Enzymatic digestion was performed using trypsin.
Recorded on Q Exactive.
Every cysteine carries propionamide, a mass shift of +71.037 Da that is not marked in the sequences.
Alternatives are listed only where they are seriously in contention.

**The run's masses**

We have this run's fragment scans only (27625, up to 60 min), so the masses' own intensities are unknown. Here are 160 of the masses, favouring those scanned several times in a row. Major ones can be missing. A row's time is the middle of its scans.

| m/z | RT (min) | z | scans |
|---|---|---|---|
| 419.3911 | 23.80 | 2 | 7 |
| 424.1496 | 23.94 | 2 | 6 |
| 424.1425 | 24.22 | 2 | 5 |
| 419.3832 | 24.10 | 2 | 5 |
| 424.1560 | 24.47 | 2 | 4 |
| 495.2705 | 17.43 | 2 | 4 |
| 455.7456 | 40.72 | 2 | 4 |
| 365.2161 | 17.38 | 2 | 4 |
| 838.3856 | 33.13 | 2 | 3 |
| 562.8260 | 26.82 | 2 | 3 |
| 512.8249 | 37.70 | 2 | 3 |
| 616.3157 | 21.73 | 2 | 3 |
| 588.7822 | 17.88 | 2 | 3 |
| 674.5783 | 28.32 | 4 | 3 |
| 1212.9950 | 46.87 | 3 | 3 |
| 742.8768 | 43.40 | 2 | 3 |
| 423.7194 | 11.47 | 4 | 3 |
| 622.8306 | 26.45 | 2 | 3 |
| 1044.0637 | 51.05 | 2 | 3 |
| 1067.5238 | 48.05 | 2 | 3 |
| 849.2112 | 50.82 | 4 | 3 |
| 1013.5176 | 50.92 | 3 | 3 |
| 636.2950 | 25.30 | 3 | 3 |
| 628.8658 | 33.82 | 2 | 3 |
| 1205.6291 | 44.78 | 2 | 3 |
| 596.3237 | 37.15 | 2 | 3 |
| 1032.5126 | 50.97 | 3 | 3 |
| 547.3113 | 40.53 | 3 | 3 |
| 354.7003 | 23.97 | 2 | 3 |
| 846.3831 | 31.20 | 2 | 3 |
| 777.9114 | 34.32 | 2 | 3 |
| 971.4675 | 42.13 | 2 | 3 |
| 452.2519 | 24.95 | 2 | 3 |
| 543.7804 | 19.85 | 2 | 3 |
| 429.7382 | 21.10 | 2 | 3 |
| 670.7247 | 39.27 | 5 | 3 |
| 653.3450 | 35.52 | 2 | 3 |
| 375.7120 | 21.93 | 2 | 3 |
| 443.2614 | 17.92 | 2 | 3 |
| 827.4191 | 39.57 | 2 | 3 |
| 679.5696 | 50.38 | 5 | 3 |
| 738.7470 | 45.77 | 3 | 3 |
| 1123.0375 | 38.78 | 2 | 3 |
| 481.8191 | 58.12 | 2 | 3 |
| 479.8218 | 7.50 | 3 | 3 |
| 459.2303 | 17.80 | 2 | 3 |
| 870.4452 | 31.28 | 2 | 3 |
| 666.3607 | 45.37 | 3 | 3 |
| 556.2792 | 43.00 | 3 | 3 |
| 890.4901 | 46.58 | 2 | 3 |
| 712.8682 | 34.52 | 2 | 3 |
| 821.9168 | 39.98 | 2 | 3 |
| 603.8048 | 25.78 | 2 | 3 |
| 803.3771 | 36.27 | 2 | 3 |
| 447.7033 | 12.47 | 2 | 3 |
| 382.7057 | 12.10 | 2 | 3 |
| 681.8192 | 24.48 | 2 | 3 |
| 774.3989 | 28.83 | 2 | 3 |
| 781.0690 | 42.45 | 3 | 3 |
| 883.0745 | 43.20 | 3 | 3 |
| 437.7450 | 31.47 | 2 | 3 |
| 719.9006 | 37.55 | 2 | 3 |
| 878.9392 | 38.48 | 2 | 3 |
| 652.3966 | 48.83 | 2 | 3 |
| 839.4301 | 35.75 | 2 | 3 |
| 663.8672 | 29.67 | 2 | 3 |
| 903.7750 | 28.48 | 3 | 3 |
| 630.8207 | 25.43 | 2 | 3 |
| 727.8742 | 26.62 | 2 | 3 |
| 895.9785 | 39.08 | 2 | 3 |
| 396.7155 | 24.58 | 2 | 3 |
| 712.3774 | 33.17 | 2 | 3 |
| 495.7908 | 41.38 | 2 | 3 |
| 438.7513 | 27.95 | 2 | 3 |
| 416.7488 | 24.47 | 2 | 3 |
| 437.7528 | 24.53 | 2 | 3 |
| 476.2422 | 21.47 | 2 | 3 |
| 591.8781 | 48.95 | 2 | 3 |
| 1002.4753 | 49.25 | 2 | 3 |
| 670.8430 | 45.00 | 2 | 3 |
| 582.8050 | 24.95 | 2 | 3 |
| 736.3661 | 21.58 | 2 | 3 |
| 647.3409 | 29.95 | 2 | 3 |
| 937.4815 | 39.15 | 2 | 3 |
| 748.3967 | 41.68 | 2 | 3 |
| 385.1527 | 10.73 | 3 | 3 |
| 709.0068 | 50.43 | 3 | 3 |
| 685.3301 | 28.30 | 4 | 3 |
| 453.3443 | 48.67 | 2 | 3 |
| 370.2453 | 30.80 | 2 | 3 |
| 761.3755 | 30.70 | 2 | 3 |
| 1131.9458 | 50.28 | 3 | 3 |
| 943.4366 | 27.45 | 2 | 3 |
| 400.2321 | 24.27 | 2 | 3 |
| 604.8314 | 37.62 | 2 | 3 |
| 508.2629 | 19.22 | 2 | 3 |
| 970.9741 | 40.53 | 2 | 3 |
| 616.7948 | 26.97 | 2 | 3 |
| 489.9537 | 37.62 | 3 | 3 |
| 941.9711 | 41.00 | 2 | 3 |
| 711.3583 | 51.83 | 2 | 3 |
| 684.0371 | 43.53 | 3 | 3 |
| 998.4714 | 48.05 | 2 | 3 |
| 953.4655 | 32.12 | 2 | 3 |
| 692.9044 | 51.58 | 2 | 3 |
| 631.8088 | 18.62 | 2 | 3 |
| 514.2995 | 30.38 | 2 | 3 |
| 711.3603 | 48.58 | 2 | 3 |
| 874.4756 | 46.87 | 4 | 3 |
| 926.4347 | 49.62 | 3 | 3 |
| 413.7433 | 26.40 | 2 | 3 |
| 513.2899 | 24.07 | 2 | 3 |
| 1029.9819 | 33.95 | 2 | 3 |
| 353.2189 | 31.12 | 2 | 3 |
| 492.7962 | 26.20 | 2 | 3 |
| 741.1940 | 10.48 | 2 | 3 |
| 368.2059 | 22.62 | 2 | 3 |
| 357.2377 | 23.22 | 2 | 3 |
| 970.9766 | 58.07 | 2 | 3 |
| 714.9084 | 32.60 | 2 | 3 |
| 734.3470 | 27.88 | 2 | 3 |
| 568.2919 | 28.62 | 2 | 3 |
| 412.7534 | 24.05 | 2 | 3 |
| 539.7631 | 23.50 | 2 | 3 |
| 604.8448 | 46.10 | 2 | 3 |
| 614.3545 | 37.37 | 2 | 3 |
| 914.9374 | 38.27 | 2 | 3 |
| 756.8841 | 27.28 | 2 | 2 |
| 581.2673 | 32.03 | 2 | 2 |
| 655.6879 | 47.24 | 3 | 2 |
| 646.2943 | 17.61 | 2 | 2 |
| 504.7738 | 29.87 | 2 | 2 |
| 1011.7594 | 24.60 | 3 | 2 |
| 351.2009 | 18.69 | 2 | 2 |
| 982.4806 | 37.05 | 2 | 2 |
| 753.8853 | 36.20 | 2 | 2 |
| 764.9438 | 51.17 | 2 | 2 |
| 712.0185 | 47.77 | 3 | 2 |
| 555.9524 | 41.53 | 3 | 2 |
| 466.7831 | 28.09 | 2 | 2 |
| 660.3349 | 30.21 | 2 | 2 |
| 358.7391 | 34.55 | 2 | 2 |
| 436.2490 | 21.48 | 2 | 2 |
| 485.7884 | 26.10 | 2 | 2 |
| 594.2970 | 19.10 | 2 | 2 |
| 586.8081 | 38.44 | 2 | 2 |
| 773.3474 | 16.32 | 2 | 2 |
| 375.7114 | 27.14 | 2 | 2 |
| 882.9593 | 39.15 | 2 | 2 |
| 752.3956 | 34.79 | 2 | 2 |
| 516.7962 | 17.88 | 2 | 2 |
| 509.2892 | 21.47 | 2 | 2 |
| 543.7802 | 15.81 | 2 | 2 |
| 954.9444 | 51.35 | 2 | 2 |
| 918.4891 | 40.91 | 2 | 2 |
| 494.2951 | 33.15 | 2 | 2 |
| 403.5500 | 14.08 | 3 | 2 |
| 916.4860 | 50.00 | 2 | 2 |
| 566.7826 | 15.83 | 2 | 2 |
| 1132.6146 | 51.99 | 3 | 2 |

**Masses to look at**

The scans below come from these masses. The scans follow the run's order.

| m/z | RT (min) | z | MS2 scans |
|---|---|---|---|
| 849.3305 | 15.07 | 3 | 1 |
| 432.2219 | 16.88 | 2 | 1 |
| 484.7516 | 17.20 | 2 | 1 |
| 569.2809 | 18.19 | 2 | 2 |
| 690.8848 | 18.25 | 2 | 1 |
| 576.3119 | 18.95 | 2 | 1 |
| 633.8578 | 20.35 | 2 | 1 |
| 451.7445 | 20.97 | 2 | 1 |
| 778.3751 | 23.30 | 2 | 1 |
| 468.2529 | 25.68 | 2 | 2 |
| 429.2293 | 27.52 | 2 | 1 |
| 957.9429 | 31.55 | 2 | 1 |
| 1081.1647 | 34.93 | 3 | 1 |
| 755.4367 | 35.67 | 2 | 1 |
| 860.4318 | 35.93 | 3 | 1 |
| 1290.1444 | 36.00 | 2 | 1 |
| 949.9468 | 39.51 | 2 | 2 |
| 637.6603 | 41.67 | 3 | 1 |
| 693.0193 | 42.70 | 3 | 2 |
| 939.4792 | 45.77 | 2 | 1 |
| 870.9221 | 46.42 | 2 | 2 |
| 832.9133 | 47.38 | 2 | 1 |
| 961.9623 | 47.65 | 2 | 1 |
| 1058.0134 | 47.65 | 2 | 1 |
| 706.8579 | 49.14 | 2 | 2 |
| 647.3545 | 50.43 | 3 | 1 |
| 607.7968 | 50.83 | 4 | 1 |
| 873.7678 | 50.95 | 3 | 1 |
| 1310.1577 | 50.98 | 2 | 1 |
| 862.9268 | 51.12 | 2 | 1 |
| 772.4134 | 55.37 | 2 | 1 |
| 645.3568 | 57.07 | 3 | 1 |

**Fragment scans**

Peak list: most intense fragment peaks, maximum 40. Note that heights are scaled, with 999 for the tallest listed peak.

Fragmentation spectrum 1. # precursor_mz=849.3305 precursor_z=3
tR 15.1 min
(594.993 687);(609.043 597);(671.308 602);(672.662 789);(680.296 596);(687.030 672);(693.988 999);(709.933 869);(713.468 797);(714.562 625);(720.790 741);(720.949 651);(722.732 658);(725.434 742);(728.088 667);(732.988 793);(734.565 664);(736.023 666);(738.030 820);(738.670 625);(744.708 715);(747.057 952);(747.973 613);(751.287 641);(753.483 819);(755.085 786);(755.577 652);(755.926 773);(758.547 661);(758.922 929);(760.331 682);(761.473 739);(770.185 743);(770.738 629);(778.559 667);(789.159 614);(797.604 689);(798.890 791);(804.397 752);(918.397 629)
Call: no peptide assigned

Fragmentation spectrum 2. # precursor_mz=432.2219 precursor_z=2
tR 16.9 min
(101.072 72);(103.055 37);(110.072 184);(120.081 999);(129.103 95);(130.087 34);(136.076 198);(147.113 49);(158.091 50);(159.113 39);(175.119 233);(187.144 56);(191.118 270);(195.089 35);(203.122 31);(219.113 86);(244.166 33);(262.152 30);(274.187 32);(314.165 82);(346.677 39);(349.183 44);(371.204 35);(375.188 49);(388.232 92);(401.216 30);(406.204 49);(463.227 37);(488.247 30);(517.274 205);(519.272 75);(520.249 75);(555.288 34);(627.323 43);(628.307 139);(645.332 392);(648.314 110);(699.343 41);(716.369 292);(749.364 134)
Call: FAQENVR (99%)
Fragment annotation:
175.119,y1
274.187,y2
388.232,y3
517.274,y4
645.332,y5
716.369,y6
219.113,b2
158.091,y1-NH3
371.204,y3-NH3
627.323,y5-H2O
628.307,y5-NH3
314.165,y5-H2O^2
699.343,y6-NH3
191.118,a2
101.072,immonium Q
120.081,immonium F

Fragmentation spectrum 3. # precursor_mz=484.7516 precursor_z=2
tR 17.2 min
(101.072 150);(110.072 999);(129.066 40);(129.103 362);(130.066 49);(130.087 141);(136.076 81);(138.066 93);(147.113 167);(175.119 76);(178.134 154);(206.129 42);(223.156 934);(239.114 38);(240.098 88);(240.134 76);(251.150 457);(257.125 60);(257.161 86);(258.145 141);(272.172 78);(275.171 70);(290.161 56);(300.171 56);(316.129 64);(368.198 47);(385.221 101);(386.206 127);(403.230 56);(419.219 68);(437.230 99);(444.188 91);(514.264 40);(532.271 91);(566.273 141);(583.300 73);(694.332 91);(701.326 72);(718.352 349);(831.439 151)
Call: HIWEQQK (99%)
Fragment annotation:
147.113,y1
275.171,y2
403.230,y3
532.271,y4
718.352,y5
831.439,y6
251.150,b2
437.230,b3
566.273,b4
694.332,b5
129.103,y1-H2O
130.087,y1-NH3
257.161,y2-H2O
258.145,y2-NH3
385.221,y3-H2O
386.206,y3-NH3
514.264,y4-H2O
701.326,y5-NH3
419.219,b3-H2O
223.156,a2
257.125,int(QQ)
300.171,int(IW)
316.129,int(WE)
444.188,int(WEQ)
101.072,immonium Q
110.072,immonium H

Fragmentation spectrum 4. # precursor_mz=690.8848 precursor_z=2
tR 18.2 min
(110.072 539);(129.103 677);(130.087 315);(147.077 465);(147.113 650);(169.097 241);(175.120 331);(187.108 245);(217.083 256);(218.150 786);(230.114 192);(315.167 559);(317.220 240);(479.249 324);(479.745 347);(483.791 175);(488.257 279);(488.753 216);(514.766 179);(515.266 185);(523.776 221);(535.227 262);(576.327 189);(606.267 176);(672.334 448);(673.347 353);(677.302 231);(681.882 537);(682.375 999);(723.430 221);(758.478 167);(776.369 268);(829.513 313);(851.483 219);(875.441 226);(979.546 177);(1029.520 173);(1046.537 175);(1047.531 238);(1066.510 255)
Call: QTGGAHAAVVTAVAK (99%)
Fragment annotation:
147.113,y1
218.150,y2
317.220,y3
758.478,y8
829.513,y9
483.791,y10^2
576.327,y13^2
230.114,b2
129.103,y1-H2O
130.087,y1-NH3
535.227,b6-NH3
606.267,b7-NH3
677.302,b8-NH3
776.369,b9-NH3
875.441,b10-NH3
488.257,b11-H2O^2
1046.537,b12-H2O
1047.531,b12-NH3
523.776,b12-H2O^2
681.882,precursor-H2O^2
682.375,precursor-NH3^2
110.072,immonium H

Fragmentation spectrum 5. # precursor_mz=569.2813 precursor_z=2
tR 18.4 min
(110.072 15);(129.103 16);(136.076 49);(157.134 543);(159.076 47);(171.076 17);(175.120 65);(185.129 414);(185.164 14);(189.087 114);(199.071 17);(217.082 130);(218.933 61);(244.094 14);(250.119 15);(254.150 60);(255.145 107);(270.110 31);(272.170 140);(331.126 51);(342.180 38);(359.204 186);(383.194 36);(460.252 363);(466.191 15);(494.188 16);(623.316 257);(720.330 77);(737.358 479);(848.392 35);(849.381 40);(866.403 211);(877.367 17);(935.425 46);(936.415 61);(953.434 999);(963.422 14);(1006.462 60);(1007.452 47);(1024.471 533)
Call: IASENYTSPR (99%)
Fragment annotation:
175.120,y1
272.170,y2
359.204,y3
460.252,y4
623.316,y5
737.358,y6
953.434,y8
1024.471,y9
185.129,b2
255.145,y2-NH3
342.180,y3-NH3
720.330,y6-NH3
849.381,y7-NH3
935.425,y8-H2O
936.415,y8-NH3
1006.462,y9-H2O
1007.452,y9-NH3
254.150,b3-H2O
383.194,b4-H2O
157.134,a2
159.076,int(AS)
171.076,int(TS-H2O)
189.087,int(TS)
199.071,int(SE-H2O)
217.082,int(SE)
244.094,int(EN)
331.126,int(SEN)
466.191,int(NYTS)
494.188,int(SENY)
136.076,immonium Y

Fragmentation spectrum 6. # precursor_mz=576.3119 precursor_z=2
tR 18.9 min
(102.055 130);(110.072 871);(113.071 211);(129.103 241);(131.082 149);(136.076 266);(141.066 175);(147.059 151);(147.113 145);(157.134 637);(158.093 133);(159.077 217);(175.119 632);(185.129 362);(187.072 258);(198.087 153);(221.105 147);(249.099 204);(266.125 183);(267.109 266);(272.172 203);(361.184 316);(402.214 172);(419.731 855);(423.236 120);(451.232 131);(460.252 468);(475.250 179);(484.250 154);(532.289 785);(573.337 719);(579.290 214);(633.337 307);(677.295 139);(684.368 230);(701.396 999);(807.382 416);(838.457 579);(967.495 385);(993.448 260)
Call: ALEHQIVGER (99%)
Fragment annotation:
175.119,y1
361.184,y3
460.252,y4
573.337,y5
701.396,y6
838.457,y7
419.731,y7^2
967.495,y8
484.250,y8^2
185.129,b2
451.232,b4
579.290,b5
158.093,y1-NH3
684.368,y6-NH3
475.250,y8-H2O^2
157.134,a2
423.236,a4
187.072,int(GE)
249.099,int(EH-H2O)
266.125,int(HQ)
267.109,int(EH)
102.055,immonium E
110.072,immonium H
Probable second peptide in the scan: GTGECTPYPR, 2+, precursor 576.26. Ions: b2 159.077, y2 272.172, y4 532.289, y5 633.337, y6 807.382, y8 993.448

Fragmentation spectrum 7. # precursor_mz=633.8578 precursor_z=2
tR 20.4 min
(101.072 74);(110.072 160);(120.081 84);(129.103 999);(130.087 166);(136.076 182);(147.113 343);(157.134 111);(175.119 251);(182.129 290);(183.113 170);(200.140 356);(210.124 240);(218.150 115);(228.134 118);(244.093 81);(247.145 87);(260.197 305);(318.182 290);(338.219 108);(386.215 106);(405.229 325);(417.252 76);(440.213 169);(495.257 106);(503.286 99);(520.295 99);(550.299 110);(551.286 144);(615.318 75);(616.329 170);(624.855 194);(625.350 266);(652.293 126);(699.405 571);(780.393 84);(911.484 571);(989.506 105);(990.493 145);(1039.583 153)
Call: QVKPDPVQDIK (99%)
Fragment annotation:
147.113,y1
260.197,y2
503.286,y4
699.405,y6
911.484,y8
1039.583,y9
520.295,y9^2
228.134,b2
129.103,y1-H2O
130.087,y1-NH3
210.124,b2-H2O
338.219,b3-H2O
550.299,b5-H2O
551.286,b5-NH3
989.506,b9-H2O
990.493,b9-NH3
495.257,b9-H2O^2
101.072,a1
200.140,a2
624.855,precursor-H2O^2
625.350,precursor-NH3^2
244.093,int(QD)
440.213,int(DPVQ)
652.293,int(PDPVQD)

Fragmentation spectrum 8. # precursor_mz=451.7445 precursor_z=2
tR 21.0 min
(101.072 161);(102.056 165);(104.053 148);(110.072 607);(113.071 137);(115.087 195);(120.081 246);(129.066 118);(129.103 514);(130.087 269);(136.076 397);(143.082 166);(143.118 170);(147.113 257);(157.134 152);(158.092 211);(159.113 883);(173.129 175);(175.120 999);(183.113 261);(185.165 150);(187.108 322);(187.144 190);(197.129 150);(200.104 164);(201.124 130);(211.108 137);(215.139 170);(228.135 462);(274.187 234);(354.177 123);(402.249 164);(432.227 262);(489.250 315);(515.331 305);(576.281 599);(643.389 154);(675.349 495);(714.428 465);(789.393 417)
Call: INVSGPGMK (99%)
Fragment annotation:
147.113,y1
432.227,y4
489.250,y5
576.281,y6
675.349,y7
789.393,y8
228.135,b2
129.103,y1-H2O
130.087,y1-NH3
211.108,b2-NH3
104.053,immonium M

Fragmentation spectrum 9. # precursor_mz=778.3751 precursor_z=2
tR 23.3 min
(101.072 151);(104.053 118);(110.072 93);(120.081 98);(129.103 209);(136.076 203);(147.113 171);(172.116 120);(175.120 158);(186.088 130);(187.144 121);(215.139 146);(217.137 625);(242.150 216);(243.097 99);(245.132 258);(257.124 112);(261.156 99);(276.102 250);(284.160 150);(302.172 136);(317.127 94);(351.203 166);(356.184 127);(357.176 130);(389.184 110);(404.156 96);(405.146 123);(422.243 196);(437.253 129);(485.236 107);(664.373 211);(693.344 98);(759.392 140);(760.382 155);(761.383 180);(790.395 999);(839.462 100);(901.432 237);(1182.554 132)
Call: MLETYQPGTTTGEK (90%)
Fragment annotation:
147.113,y1
693.344,y7
790.395,y8
245.132,b2
129.103,y1-H2O
901.432,y9-NH3
217.137,a2
357.176,int(PGTT)
389.184,int(YQP)
101.072,immonium Q
104.053,immonium M
136.076,immonium Y

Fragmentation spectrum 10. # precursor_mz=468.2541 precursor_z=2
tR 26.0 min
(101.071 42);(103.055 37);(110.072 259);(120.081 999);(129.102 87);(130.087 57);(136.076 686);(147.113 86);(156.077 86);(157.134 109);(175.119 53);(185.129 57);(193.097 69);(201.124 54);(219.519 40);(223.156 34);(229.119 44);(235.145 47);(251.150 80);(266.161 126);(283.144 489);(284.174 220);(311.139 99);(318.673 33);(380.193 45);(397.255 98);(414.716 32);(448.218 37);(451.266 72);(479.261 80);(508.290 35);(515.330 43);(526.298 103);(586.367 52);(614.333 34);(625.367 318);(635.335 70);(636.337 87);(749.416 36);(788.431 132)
Call: FYVELHK (99%)
Fragment annotation:
147.113,y1
284.174,y2
397.255,y3
526.298,y4
625.367,y5
788.431,y6
311.139,b2
129.102,y1-H2O
130.087,y1-NH3
266.161,y2-H2O
508.290,y4-H2O
283.144,a2
201.124,int(VE-CO)
223.156,int(LH-CO)
229.119,int(VE)
251.150,int(LH)
380.193,int(ELH)
479.261,int(VELH)
110.072,immonium H
120.081,immonium F
136.076,immonium Y

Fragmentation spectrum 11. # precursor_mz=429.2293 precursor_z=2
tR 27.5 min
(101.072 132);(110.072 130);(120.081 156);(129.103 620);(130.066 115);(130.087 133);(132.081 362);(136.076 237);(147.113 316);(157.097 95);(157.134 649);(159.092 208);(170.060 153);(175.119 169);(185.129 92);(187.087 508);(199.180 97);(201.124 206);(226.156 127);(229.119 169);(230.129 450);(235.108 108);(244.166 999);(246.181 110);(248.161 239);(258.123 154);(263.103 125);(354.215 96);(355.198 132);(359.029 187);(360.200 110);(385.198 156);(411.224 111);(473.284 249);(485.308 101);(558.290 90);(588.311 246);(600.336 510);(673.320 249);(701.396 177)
Call: AWDLQPK (85%)
Fragment annotation:
147.113,y1
244.166,y2
485.308,y4
600.336,y5
258.123,b2
129.103,y1-H2O
130.087,y1-NH3
226.156,y2-H2O
354.215,y3-H2O
355.198,y3-NH3
385.198,y6-NH3^2
230.129,a2
101.072,immonium Q
159.092,immonium W

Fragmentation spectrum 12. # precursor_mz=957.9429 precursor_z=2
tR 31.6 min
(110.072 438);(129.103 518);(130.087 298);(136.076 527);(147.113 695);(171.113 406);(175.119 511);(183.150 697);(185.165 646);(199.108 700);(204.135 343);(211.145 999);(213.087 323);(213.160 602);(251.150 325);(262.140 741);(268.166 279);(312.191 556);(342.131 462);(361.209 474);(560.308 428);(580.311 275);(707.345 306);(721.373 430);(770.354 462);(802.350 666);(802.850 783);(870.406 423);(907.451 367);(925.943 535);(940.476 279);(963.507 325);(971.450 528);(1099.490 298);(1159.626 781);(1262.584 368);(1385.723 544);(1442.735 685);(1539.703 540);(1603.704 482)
Call: LPTPDEYQTYM(+15.99)AQVDK (99%)
Fragment annotation:
147.113,y1
262.140,y2
361.209,y3
560.308,y5
707.345,y6
870.406,y7
971.450,y8
1262.584,y10
1603.704,y13
802.350,y13^2
211.145,b2
312.191,b3
129.103,y1-H2O
130.087,y1-NH3
907.451,y8-CH4SO
1539.703,y13-CH4SO
770.354,y13-CH4SO^2
183.150,a2
925.943,precursor-CH4SO^2
171.113,int(PT-CO)
199.108,int(PT)
213.087,int(PD)
342.131,int(PDE)
136.076,immonium Y
802.850,y13^2 M+1

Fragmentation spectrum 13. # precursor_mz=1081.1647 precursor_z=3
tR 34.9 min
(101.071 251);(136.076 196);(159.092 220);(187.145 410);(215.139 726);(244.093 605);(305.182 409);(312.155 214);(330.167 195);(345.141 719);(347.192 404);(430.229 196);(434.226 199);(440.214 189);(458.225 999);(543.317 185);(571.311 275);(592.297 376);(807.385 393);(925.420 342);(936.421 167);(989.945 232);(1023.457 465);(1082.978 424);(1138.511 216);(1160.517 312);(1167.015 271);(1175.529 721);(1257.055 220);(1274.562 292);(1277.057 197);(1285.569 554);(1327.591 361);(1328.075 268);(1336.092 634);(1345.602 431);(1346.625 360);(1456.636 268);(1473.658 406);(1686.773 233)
Call: ITDQLTGYGQWEYNVQANHSESQGTEGTK (99%)
Fragment annotation:
305.182,y3
434.226,y4
592.297,y6
807.385,y8
936.421,y9
1023.457,y10
1160.517,y11
1274.562,y12
1345.602,y13
1473.658,y14
1686.773,y16
925.420,y17^2
989.945,y18^2
1082.978,y19^2
1175.529,y21^2
1257.055,y22^2
1285.569,y23^2
1336.092,y24^2
215.139,b2
330.167,b3
458.225,b4
571.311,b5
1327.591,y13-H2O
1167.015,y21-NH3^2
1277.057,y23-NH3^2
312.155,b3-H2O
440.214,b4-H2O
187.145,a2
430.229,a4
543.317,a5
244.093,int(DQ)
345.141,int(TDQ)
101.071,immonium Q
136.076,immonium Y
159.092,immonium W

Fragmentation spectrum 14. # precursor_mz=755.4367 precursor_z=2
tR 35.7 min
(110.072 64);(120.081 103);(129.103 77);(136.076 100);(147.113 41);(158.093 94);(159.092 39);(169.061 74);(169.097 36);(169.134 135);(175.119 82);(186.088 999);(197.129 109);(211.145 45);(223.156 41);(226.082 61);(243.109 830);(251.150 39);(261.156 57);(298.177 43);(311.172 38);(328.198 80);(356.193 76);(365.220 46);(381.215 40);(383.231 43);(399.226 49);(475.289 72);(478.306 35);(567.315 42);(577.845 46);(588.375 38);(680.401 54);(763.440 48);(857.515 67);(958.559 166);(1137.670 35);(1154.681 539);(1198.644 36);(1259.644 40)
Call: NAGLPVTTPALTINK (99%)
Fragment annotation:
147.113,y1
261.156,y2
475.289,y4
588.375,y5
857.515,y8
958.559,y9
1154.681,y11
577.845,y11^2
186.088,b2
243.109,b3
356.193,b4
129.103,y1-H2O
169.061,b2-NH3
226.082,b3-NH3
158.093,a2
328.198,a4
169.097,int(PA)
169.134,int(PV-CO)
197.129,int(PV)
211.145,int(LP)
298.177,int(PVT)
383.231,int(TPAL)
399.226,int(PVTT)
567.315,int(PVTTPA)

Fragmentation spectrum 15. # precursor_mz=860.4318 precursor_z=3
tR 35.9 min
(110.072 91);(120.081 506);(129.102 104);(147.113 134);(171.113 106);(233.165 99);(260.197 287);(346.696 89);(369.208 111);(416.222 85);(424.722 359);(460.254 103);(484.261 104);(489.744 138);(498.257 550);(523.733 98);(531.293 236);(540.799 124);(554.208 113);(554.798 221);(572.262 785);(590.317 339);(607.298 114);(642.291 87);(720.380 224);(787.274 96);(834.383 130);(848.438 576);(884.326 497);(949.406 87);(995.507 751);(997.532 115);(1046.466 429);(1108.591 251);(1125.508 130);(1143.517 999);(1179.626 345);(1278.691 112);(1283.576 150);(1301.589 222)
Call: AGVAHGNIQFIAVGTPPDEDGSADLK (99%)
Fragment annotation:
147.113,y1
260.197,y2
590.317,y6
834.383,y8
949.406,y9
1046.466,y10
523.733,y10^2
1143.517,y11
572.262,y11^2
1301.589,y13
607.298,b7
720.380,b8
848.438,b9
424.722,b9^2
995.507,b10
498.257,b10^2
1108.591,b11
554.798,b11^2
1179.626,b12
1278.691,b13
129.102,y1-H2O
1125.508,y11-H2O
1283.576,y13-H2O
642.291,y13-H2O^2
489.744,b10-NH3^2
171.113,int(VA)
460.254,int(QFIA)
554.208,int(PPDED)
110.072,immonium H
120.081,immonium F

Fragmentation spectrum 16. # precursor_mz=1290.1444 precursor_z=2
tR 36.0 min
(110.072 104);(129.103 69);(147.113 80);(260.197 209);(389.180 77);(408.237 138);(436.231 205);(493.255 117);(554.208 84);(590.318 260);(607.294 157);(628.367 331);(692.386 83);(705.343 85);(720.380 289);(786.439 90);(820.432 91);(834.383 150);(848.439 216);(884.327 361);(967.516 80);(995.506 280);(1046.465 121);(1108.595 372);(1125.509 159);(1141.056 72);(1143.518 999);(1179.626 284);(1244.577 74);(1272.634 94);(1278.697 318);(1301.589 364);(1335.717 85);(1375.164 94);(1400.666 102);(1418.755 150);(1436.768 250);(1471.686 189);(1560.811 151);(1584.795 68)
The same neutral mass as scan 15, at another charge and at about the same time. Shared peaks include scan 15's b13, y1, y2, y6, y8, y10, y11 and y13.
Call: AGVAHGNIQFIAVGTPPDEDGSADLK (99%)
Fragment annotation:
147.113,y1
260.197,y2
590.318,y6
705.343,y7
834.383,y8
1046.465,y10
1143.518,y11
1244.577,y12
1301.589,y13
1400.666,y14
1471.686,y15
1141.056,y22^2
436.231,b5
493.255,b6
607.294,b7
720.380,b8
848.439,b9
995.506,b10
1108.595,b11
1179.626,b12
1278.697,b13
1335.717,b14
1436.768,b15
129.103,y1-H2O
1125.509,y11-H2O
1418.755,b15-H2O
408.237,a5
692.386,a8
967.516,a10
554.208,int(PPDED)
110.072,immonium H

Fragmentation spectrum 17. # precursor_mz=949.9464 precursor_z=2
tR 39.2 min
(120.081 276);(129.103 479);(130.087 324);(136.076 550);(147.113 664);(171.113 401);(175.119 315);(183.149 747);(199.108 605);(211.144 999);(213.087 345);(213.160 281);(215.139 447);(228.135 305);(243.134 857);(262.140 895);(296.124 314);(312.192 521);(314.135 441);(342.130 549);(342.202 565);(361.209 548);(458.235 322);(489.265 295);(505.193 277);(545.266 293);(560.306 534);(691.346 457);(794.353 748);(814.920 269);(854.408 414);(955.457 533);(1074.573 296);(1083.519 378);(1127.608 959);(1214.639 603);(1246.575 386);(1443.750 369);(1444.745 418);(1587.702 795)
Relative to scan 12, this peptide measures about 15.99 Da lighter. The peaks in common include that scan's b2, b3, y1, y2, y3 and y5. Shifted by that mass: scan 12's y6 to 691.346, y7 to 854.408, y8 to 955.457, y10 to 1246.575, y13 to 1587.702.
Call: LPTPDEYQTYMAQVDK (99%)
Fragment annotation:
147.113,y1
262.140,y2
361.209,y3
489.265,y4
560.306,y5
691.346,y6
854.408,y7
955.457,y8
1083.519,y9
1246.575,y10
1587.702,y13
794.353,y13^2
211.144,b2
312.192,b3
129.103,y1-H2O
130.087,y1-NH3
183.149,a2
171.113,int(PT-CO)
199.108,int(PT)
213.087,int(PD)
228.135,int(QV)
296.124,int(TPD-H2O)
314.135,int(TPD)
342.130,int(PDE)
505.193,int(PDEY)
136.076,immonium Y

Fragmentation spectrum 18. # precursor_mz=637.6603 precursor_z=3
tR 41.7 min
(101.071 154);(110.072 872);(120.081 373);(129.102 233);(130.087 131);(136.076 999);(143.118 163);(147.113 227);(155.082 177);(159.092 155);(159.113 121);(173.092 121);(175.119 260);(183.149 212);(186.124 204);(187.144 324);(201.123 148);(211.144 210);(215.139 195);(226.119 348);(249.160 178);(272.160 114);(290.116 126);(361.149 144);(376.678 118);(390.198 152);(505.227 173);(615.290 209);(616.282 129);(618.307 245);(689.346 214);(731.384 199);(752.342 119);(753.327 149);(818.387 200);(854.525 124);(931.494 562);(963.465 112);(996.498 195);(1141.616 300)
Call: QGGYNIHPLIEALDNEK (90%)
Fragment annotation:
147.113,y1
390.198,y3
505.227,y4
618.307,y5
689.346,y6
818.387,y7
1141.616,y10
129.102,y1-H2O
130.087,y1-NH3
615.290,b6-H2O
616.282,b6-NH3
752.342,b7-H2O
753.327,b7-NH3
376.678,b7-H2O^2
963.465,b9-NH3
101.071,a1
183.149,int(PL-CO)
211.144,int(PL)
110.072,immonium H
136.076,immonium Y

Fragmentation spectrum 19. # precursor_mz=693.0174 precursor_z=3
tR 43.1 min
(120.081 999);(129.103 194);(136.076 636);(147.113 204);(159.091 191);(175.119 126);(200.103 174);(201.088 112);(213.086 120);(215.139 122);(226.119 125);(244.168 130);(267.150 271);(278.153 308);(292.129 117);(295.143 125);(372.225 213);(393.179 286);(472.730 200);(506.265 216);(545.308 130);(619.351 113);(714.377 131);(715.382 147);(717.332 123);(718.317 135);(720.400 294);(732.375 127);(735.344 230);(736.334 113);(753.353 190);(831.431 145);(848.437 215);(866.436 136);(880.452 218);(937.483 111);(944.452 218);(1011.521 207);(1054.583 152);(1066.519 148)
Call: QHIGDTTLAEYQTIIDMK (99%)
Fragment annotation:
147.113,y1
278.153,y2
393.179,y3
506.265,y4
619.351,y5
720.400,y6
1011.521,y8
753.353,b7
866.436,b8
937.483,b9
1066.519,b10
129.103,y1-H2O
831.431,y7-NH3
735.344,b7-H2O
736.334,b7-NH3
848.437,b8-H2O
201.088,int(AE)
215.139,int(TL)
292.129,int(YQ)
136.076,immonium Y

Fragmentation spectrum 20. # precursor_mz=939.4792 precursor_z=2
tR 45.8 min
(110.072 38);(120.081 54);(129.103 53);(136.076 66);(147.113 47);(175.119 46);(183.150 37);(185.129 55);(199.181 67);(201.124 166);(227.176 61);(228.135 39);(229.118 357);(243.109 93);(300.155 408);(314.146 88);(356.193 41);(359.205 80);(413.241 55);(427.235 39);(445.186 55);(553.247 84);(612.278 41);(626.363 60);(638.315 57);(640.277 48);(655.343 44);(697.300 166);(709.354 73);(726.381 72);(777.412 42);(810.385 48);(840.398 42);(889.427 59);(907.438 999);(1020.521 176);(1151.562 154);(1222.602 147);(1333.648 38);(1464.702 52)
Call: DLALNQAMIPLGSCTMK picked at isotope +1 (99%)
Fragment annotation:
147.113,y1
553.247,y4
640.277,y5
697.300,y6
810.385,y7
907.438,y8
1020.521,y9
1151.562,y10
1222.602,y11
1464.702,y13
229.118,b2
300.155,b3
413.241,b4
655.343,b6
726.381,b7
129.103,y1-H2O
889.427,y8-H2O
638.315,b6-NH3
709.354,b7-NH3
840.398,b8-NH3
201.124,a2
185.129,int(LA)
228.135,int(LN)
243.109,int(NQ)
314.146,int(NQA)
356.193,int(LNQ)
445.186,int(NQAM)

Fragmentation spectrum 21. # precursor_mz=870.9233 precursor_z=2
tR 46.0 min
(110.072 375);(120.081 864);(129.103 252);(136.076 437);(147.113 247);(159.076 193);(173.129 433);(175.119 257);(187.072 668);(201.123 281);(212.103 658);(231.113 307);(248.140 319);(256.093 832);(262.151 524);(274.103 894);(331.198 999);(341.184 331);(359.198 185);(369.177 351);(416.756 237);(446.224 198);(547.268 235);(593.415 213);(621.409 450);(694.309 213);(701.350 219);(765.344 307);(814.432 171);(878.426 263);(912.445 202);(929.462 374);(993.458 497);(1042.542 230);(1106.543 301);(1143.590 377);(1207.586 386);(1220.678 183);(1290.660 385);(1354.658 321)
Call: GESLFTLDLAM(+15.99)TDPSK (50%) / GESIFTLDLAM(+15.99)TDPSK (50%)
Leucine and isoleucine cannot be told apart here.
Fragment annotation for the first candidate:
147.113,y1
331.198,y3
446.224,y4
547.268,y5
694.309,y6
765.344,y7
878.426,y8
993.458,y9
1106.543,y10
1207.586,y11
1354.658,y12
187.072,b2
274.103,b3
129.103,y1-H2O
701.350,y7-CH4SO
814.432,y8-CH4SO
929.462,y9-CH4SO
1042.542,y10-CH4SO
1143.590,y11-CH4SO
1290.660,y12-CH4SO
256.093,b3-H2O
369.177,b4-H2O
159.076,a2
173.129,int(SL-CO)
201.123,int(SL)
120.081,immonium F

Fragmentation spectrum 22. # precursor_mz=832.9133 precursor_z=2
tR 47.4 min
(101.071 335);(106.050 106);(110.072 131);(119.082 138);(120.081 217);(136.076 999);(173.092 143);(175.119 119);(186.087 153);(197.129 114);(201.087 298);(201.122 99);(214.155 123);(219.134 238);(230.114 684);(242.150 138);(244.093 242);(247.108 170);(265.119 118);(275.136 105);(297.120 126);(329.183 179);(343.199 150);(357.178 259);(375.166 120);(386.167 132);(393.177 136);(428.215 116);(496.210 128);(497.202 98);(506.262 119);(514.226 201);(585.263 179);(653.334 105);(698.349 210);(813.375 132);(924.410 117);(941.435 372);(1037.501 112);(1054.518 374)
Call: no peptide assigned

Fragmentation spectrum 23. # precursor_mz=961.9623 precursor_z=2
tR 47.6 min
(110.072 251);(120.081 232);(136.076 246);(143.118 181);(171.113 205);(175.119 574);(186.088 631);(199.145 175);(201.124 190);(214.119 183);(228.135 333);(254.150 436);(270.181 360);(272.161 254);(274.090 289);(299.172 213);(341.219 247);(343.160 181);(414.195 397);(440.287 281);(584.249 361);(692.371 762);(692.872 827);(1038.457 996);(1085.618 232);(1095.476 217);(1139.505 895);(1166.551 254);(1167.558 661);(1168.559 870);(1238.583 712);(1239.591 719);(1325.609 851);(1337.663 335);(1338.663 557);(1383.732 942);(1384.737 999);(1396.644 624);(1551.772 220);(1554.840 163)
Call: ANLDLASVTPELDMYDR (99%)
Fragment annotation:
175.119,y1
584.249,y4
1038.457,y8
1139.505,y9
1238.583,y10
1325.609,y11
1396.644,y12
186.088,b2
299.172,b3
414.195,b4
254.150,int(LAS-H2O)
272.161,int(LAS)
343.160,int(NLD)
136.076,immonium Y
1239.591,y10 M+1

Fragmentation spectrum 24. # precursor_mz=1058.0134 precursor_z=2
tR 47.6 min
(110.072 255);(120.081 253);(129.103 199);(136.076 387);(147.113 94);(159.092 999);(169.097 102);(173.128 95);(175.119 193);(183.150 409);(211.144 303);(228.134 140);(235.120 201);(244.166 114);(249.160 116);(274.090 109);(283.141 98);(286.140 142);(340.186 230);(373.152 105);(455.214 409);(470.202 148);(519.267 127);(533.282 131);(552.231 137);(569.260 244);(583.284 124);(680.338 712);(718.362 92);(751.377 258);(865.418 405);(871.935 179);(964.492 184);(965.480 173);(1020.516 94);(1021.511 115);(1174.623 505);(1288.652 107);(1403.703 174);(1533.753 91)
Call: GEWPLEDNPLVNAPHVQAE (99%)
Fragment annotation:
680.338,y6
751.377,y7
865.418,y8
964.492,y9
1174.623,y11
1288.652,y12
1403.703,y13
871.935,y16^2
373.152,b3
470.202,b4
583.284,b5
169.097,int(AP)
183.150,int(PL-CO)
211.144,int(PL)
228.134,int(VQ)
235.120,int(PH)
283.141,int(NAP)
340.186,int(PLE)
455.214,int(PLED)
533.282,int(PHVQA)
569.260,int(PLEDN)
110.072,immonium H
159.092,immonium W

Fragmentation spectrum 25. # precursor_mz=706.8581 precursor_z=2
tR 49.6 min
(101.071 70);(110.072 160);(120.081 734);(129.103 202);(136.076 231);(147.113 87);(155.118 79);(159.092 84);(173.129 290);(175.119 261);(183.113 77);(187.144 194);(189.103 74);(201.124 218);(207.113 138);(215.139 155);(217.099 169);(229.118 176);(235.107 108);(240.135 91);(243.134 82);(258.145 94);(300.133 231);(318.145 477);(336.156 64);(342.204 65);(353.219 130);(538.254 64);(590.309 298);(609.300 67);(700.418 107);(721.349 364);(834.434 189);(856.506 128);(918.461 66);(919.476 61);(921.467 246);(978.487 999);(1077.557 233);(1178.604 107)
Call: FSTVGSLMGNLMR (99%)
Fragment annotation:
175.119,y1
590.309,y5
721.349,y6
834.434,y7
921.467,y8
978.487,y9
1077.557,y10
1178.604,y11
235.107,b2
336.156,b3
217.099,b2-H2O
318.145,b3-H2O
207.113,a2
173.129,int(TV-CO)
183.113,int(TV-H2O)
201.124,int(TV)
240.135,int(TVG-H2O)
258.145,int(TVG)
120.081,immonium F

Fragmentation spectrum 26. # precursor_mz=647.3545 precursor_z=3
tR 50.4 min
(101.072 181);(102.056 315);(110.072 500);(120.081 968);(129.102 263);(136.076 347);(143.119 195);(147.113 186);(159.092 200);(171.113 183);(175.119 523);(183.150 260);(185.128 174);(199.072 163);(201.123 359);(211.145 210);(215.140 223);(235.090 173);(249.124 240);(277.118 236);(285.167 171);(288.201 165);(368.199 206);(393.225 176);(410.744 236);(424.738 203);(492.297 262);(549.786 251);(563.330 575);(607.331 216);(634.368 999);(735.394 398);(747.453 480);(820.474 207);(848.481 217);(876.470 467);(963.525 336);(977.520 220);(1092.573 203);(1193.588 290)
Call: AGRPPQAGLESEIAAVFAR (99%)
Fragment annotation:
175.119,y1
393.225,y3
492.297,y4
563.330,y5
634.368,y6
747.453,y7
963.525,y9
1092.573,y10
285.167,b3
607.331,b6
735.394,b8
368.199,b8^2
848.481,b9
424.738,b9^2
977.520,b10
1193.588,b12
101.072,a2
143.119,int(GL-CO)
171.113,int(GL)
185.128,int(IA)
102.056,immonium E
120.081,immonium F

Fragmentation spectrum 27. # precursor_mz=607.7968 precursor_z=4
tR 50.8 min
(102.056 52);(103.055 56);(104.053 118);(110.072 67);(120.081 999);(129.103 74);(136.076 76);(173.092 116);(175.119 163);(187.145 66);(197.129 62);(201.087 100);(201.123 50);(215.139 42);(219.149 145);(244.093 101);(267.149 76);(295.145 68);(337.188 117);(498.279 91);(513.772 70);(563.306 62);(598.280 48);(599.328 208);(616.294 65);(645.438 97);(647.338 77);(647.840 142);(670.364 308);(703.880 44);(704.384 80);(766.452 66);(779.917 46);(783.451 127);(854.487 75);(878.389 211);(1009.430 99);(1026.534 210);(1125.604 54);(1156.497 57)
Call: KAEEGTFDMFFVGDALATSVHR (99%)
Fragment annotation:
175.119,y1
498.279,y4
599.328,y5
670.364,y6
783.451,y7
854.487,y8
1026.534,y10
513.772,y10^2
1125.604,y11
563.306,y11^2
616.294,b6
878.389,b8
1009.430,b9
1156.497,b10
598.280,b6-H2O
173.092,int(AT)
201.087,int(AE)
244.093,int(GDA)
267.149,int(FF-CO)
295.145,int(FF)
102.056,immonium E
104.053,immonium M
110.072,immonium H
120.081,immonium F

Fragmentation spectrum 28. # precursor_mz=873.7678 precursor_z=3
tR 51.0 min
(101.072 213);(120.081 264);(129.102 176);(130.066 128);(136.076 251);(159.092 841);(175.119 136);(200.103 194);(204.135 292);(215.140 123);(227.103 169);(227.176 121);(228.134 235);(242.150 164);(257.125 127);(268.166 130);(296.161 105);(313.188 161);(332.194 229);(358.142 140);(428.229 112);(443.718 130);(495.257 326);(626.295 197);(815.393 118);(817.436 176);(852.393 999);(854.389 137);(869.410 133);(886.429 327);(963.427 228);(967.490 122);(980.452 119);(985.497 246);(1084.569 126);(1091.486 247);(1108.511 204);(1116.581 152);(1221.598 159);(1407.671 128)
Call: QAIAQSSEAVVQWLQQPEMYQGK (99%)
Fragment annotation:
204.135,y2
332.194,y3
495.257,y4
626.295,y5
852.393,y7
980.452,y8
1108.511,y9
1221.598,y10
1407.671,y11
200.103,b2
313.188,b3
815.393,b8
886.429,b9
985.497,b10
1084.569,b11
129.102,y1-H2O
963.427,y8-NH3
1091.486,y9-NH3
296.161,b3-NH3
869.410,b9-NH3
101.072,a1
227.103,int(PE)
228.134,int(VQ)
242.150,int(LQ)
257.125,int(QQ)
358.142,int(PEM)
428.229,int(QWL)
136.076,immonium Y
159.092,immonium W

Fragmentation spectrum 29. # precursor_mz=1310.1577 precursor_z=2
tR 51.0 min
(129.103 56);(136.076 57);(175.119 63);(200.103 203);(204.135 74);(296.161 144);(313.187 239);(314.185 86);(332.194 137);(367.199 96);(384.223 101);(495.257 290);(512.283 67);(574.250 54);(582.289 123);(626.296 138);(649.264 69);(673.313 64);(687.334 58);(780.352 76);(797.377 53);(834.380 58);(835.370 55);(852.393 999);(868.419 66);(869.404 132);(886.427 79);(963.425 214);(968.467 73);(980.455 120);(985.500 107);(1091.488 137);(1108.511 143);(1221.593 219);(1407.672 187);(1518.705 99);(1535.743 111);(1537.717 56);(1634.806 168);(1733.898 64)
The same neutral mass as scan 28, at another charge and at about the same time. Shared peaks include that scan's y3, y4, y5, y7, y8, y9, y10 and y11.
Call: QAIAQSSEAVVQWLQQPEMYQGK (90%)
Fragment annotation:
204.135,y2
332.194,y3
495.257,y4
626.296,y5
852.393,y7
980.455,y8
1108.511,y9
1221.593,y10
1407.672,y11
1535.743,y12
1634.806,y13
200.103,b2
313.187,b3
384.223,b4
512.283,b5
886.427,b9
985.500,b10
129.103,y1-H2O
314.185,y3-H2O
834.380,y7-H2O
835.370,y7-NH3
963.425,y8-NH3
1091.488,y9-NH3
1518.705,y12-NH3
296.161,b3-NH3
367.199,b4-NH3
582.289,b6-NH3
797.377,b8-H2O
868.419,b9-H2O
869.404,b9-NH3
968.467,b10-NH3
649.264,int(PEMYQ)
136.076,immonium Y

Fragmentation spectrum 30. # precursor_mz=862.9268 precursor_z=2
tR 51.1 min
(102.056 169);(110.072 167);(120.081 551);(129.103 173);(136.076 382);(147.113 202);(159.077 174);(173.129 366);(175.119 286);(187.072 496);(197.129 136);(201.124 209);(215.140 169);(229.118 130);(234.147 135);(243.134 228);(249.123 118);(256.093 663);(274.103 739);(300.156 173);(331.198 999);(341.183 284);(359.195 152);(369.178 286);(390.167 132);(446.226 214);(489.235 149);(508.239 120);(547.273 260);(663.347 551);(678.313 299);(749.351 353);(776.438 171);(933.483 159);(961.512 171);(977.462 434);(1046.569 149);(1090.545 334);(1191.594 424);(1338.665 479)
Call: GESLFTLDLAMTDPSK (50%) / GESIFTLDLAMTDPSK (50%)
Leucine and isoleucine cannot be told apart here.
Fragment annotation for the first candidate:
147.113,y1
234.147,y2
331.198,y3
446.226,y4
547.273,y5
678.313,y6
749.351,y7
977.462,y9
489.235,y9^2
1090.545,y10
1191.594,y11
1338.665,y12
187.072,b2
274.103,b3
129.103,y1-H2O
256.093,b3-H2O
369.178,b4-H2O
159.077,a2
173.129,int(SL-CO)
197.129,int(TL-H2O)
201.124,int(SL)
215.140,int(TL)
229.118,int(LD)
249.123,int(FT)
300.156,int(DLA)
102.056,immonium E
120.081,immonium F

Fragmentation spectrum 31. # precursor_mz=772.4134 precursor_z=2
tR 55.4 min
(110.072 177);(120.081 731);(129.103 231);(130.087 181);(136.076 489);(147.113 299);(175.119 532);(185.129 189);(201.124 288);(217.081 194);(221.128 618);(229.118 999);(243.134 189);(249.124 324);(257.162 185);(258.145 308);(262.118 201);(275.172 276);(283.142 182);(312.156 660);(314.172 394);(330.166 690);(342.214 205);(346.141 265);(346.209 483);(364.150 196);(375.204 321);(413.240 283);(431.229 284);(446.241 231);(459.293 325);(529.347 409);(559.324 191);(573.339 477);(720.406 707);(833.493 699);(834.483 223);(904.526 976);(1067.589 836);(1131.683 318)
Call: LDTFYALFNLAQK (99%)
Fragment annotation:
147.113,y1
275.172,y2
346.209,y3
459.293,y4
573.339,y5
720.406,y6
833.493,y7
904.526,y8
1067.589,y9
229.118,b2
330.166,b3
129.103,y1-H2O
130.087,y1-NH3
257.162,y2-H2O
258.145,y2-NH3
312.156,b3-H2O
201.124,a2
185.129,int(AL)
217.081,int(DT)
221.128,int(TF-CO)
249.124,int(TF)
262.118,int(FN)
346.141,int(DTF-H2O)
364.150,int(DTF)
375.204,int(LFN)
446.241,int(ALFN)
120.081,immonium F
136.076,immonium Y

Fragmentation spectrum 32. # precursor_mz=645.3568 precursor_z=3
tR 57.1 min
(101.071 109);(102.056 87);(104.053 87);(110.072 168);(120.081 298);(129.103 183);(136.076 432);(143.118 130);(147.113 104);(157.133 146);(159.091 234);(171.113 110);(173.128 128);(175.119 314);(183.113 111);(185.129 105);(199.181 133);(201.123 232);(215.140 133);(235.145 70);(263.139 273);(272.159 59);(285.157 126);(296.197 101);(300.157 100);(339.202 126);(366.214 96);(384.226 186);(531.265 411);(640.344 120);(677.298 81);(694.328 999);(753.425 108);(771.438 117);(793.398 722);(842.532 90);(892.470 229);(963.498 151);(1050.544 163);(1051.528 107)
Call: LSLWTGLLSAVVYNQNR (99%)
Fragment annotation:
175.119,y1
531.265,y4
694.328,y5
793.398,y6
892.470,y7
963.498,y8
1050.544,y9
201.123,b2
771.438,b7
677.298,y5-NH3
183.113,b2-H2O
296.197,b3-H2O
640.344,b6-H2O
753.425,b7-H2O
173.128,a2
143.118,int(GL-CO)
171.113,int(GL)
235.145,int(VY-CO)
263.139,int(VY)
272.159,int(TGL)
101.071,immonium Q
136.076,immonium Y
159.091,immonium W

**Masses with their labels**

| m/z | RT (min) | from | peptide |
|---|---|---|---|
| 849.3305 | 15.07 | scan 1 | no label |
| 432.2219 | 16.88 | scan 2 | FAQENVR |
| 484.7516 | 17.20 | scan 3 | HIWEQQK |
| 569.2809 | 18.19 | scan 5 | IASENYTSPR |
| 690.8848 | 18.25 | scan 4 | QTGGAHAAVVTAVAK |
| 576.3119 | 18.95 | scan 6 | ALEHQIVGER |
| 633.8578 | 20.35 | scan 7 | QVKPDPVQDIK |
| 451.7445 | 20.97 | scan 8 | INVSGPGMK |
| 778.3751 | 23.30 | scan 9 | MLETYQPGTTTGEK |
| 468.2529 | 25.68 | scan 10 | FYVELHK |
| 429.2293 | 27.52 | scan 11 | AWDLQPK |
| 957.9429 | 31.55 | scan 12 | LPTPDEYQTYM(+15.99)AQVDK |
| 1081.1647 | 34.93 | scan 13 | ITDQLTGYGQWEYNVQANHSESQGTEGTK |
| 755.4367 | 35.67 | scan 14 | NAGLPVTTPALTINK |
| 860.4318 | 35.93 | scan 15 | AGVAHGNIQFIAVGTPPDEDGSADLK |
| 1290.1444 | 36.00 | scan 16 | AGVAHGNIQFIAVGTPPDEDGSADLK |
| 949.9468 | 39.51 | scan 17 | LPTPDEYQTYMAQVDK |
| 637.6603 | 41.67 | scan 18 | QGGYNIHPLIEALDNEK |
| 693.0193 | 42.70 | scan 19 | QHIGDTTLAEYQTIIDMK |
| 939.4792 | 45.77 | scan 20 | DLALNQAMIPLGSCTMK picked at isotope +1 |
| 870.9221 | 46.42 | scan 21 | GESLFTLDLAM(+15.99)TDPSK (I or L uncertain) |
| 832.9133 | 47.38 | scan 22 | no label |
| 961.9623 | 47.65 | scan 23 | ANLDLASVTPELDMYDR |
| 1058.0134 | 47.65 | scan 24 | GEWPLEDNPLVNAPHVQAE |
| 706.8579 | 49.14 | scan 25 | FSTVGSLMGNLMR |
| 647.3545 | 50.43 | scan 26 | AGRPPQAGLESEIAAVFAR |
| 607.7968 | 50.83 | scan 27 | KAEEGTFDMFFVGDALATSVHR |
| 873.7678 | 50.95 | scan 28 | QAIAQSSEAVVQWLQQPEMYQGK |
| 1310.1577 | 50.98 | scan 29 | QAIAQSSEAVVQWLQQPEMYQGK |
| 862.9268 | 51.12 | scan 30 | GESLFTLDLAMTDPSK (I or L uncertain) |
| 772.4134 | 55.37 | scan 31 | LDTFYALFNLAQK |
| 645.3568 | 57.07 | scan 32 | LSLWTGLLSAVVYNQNR |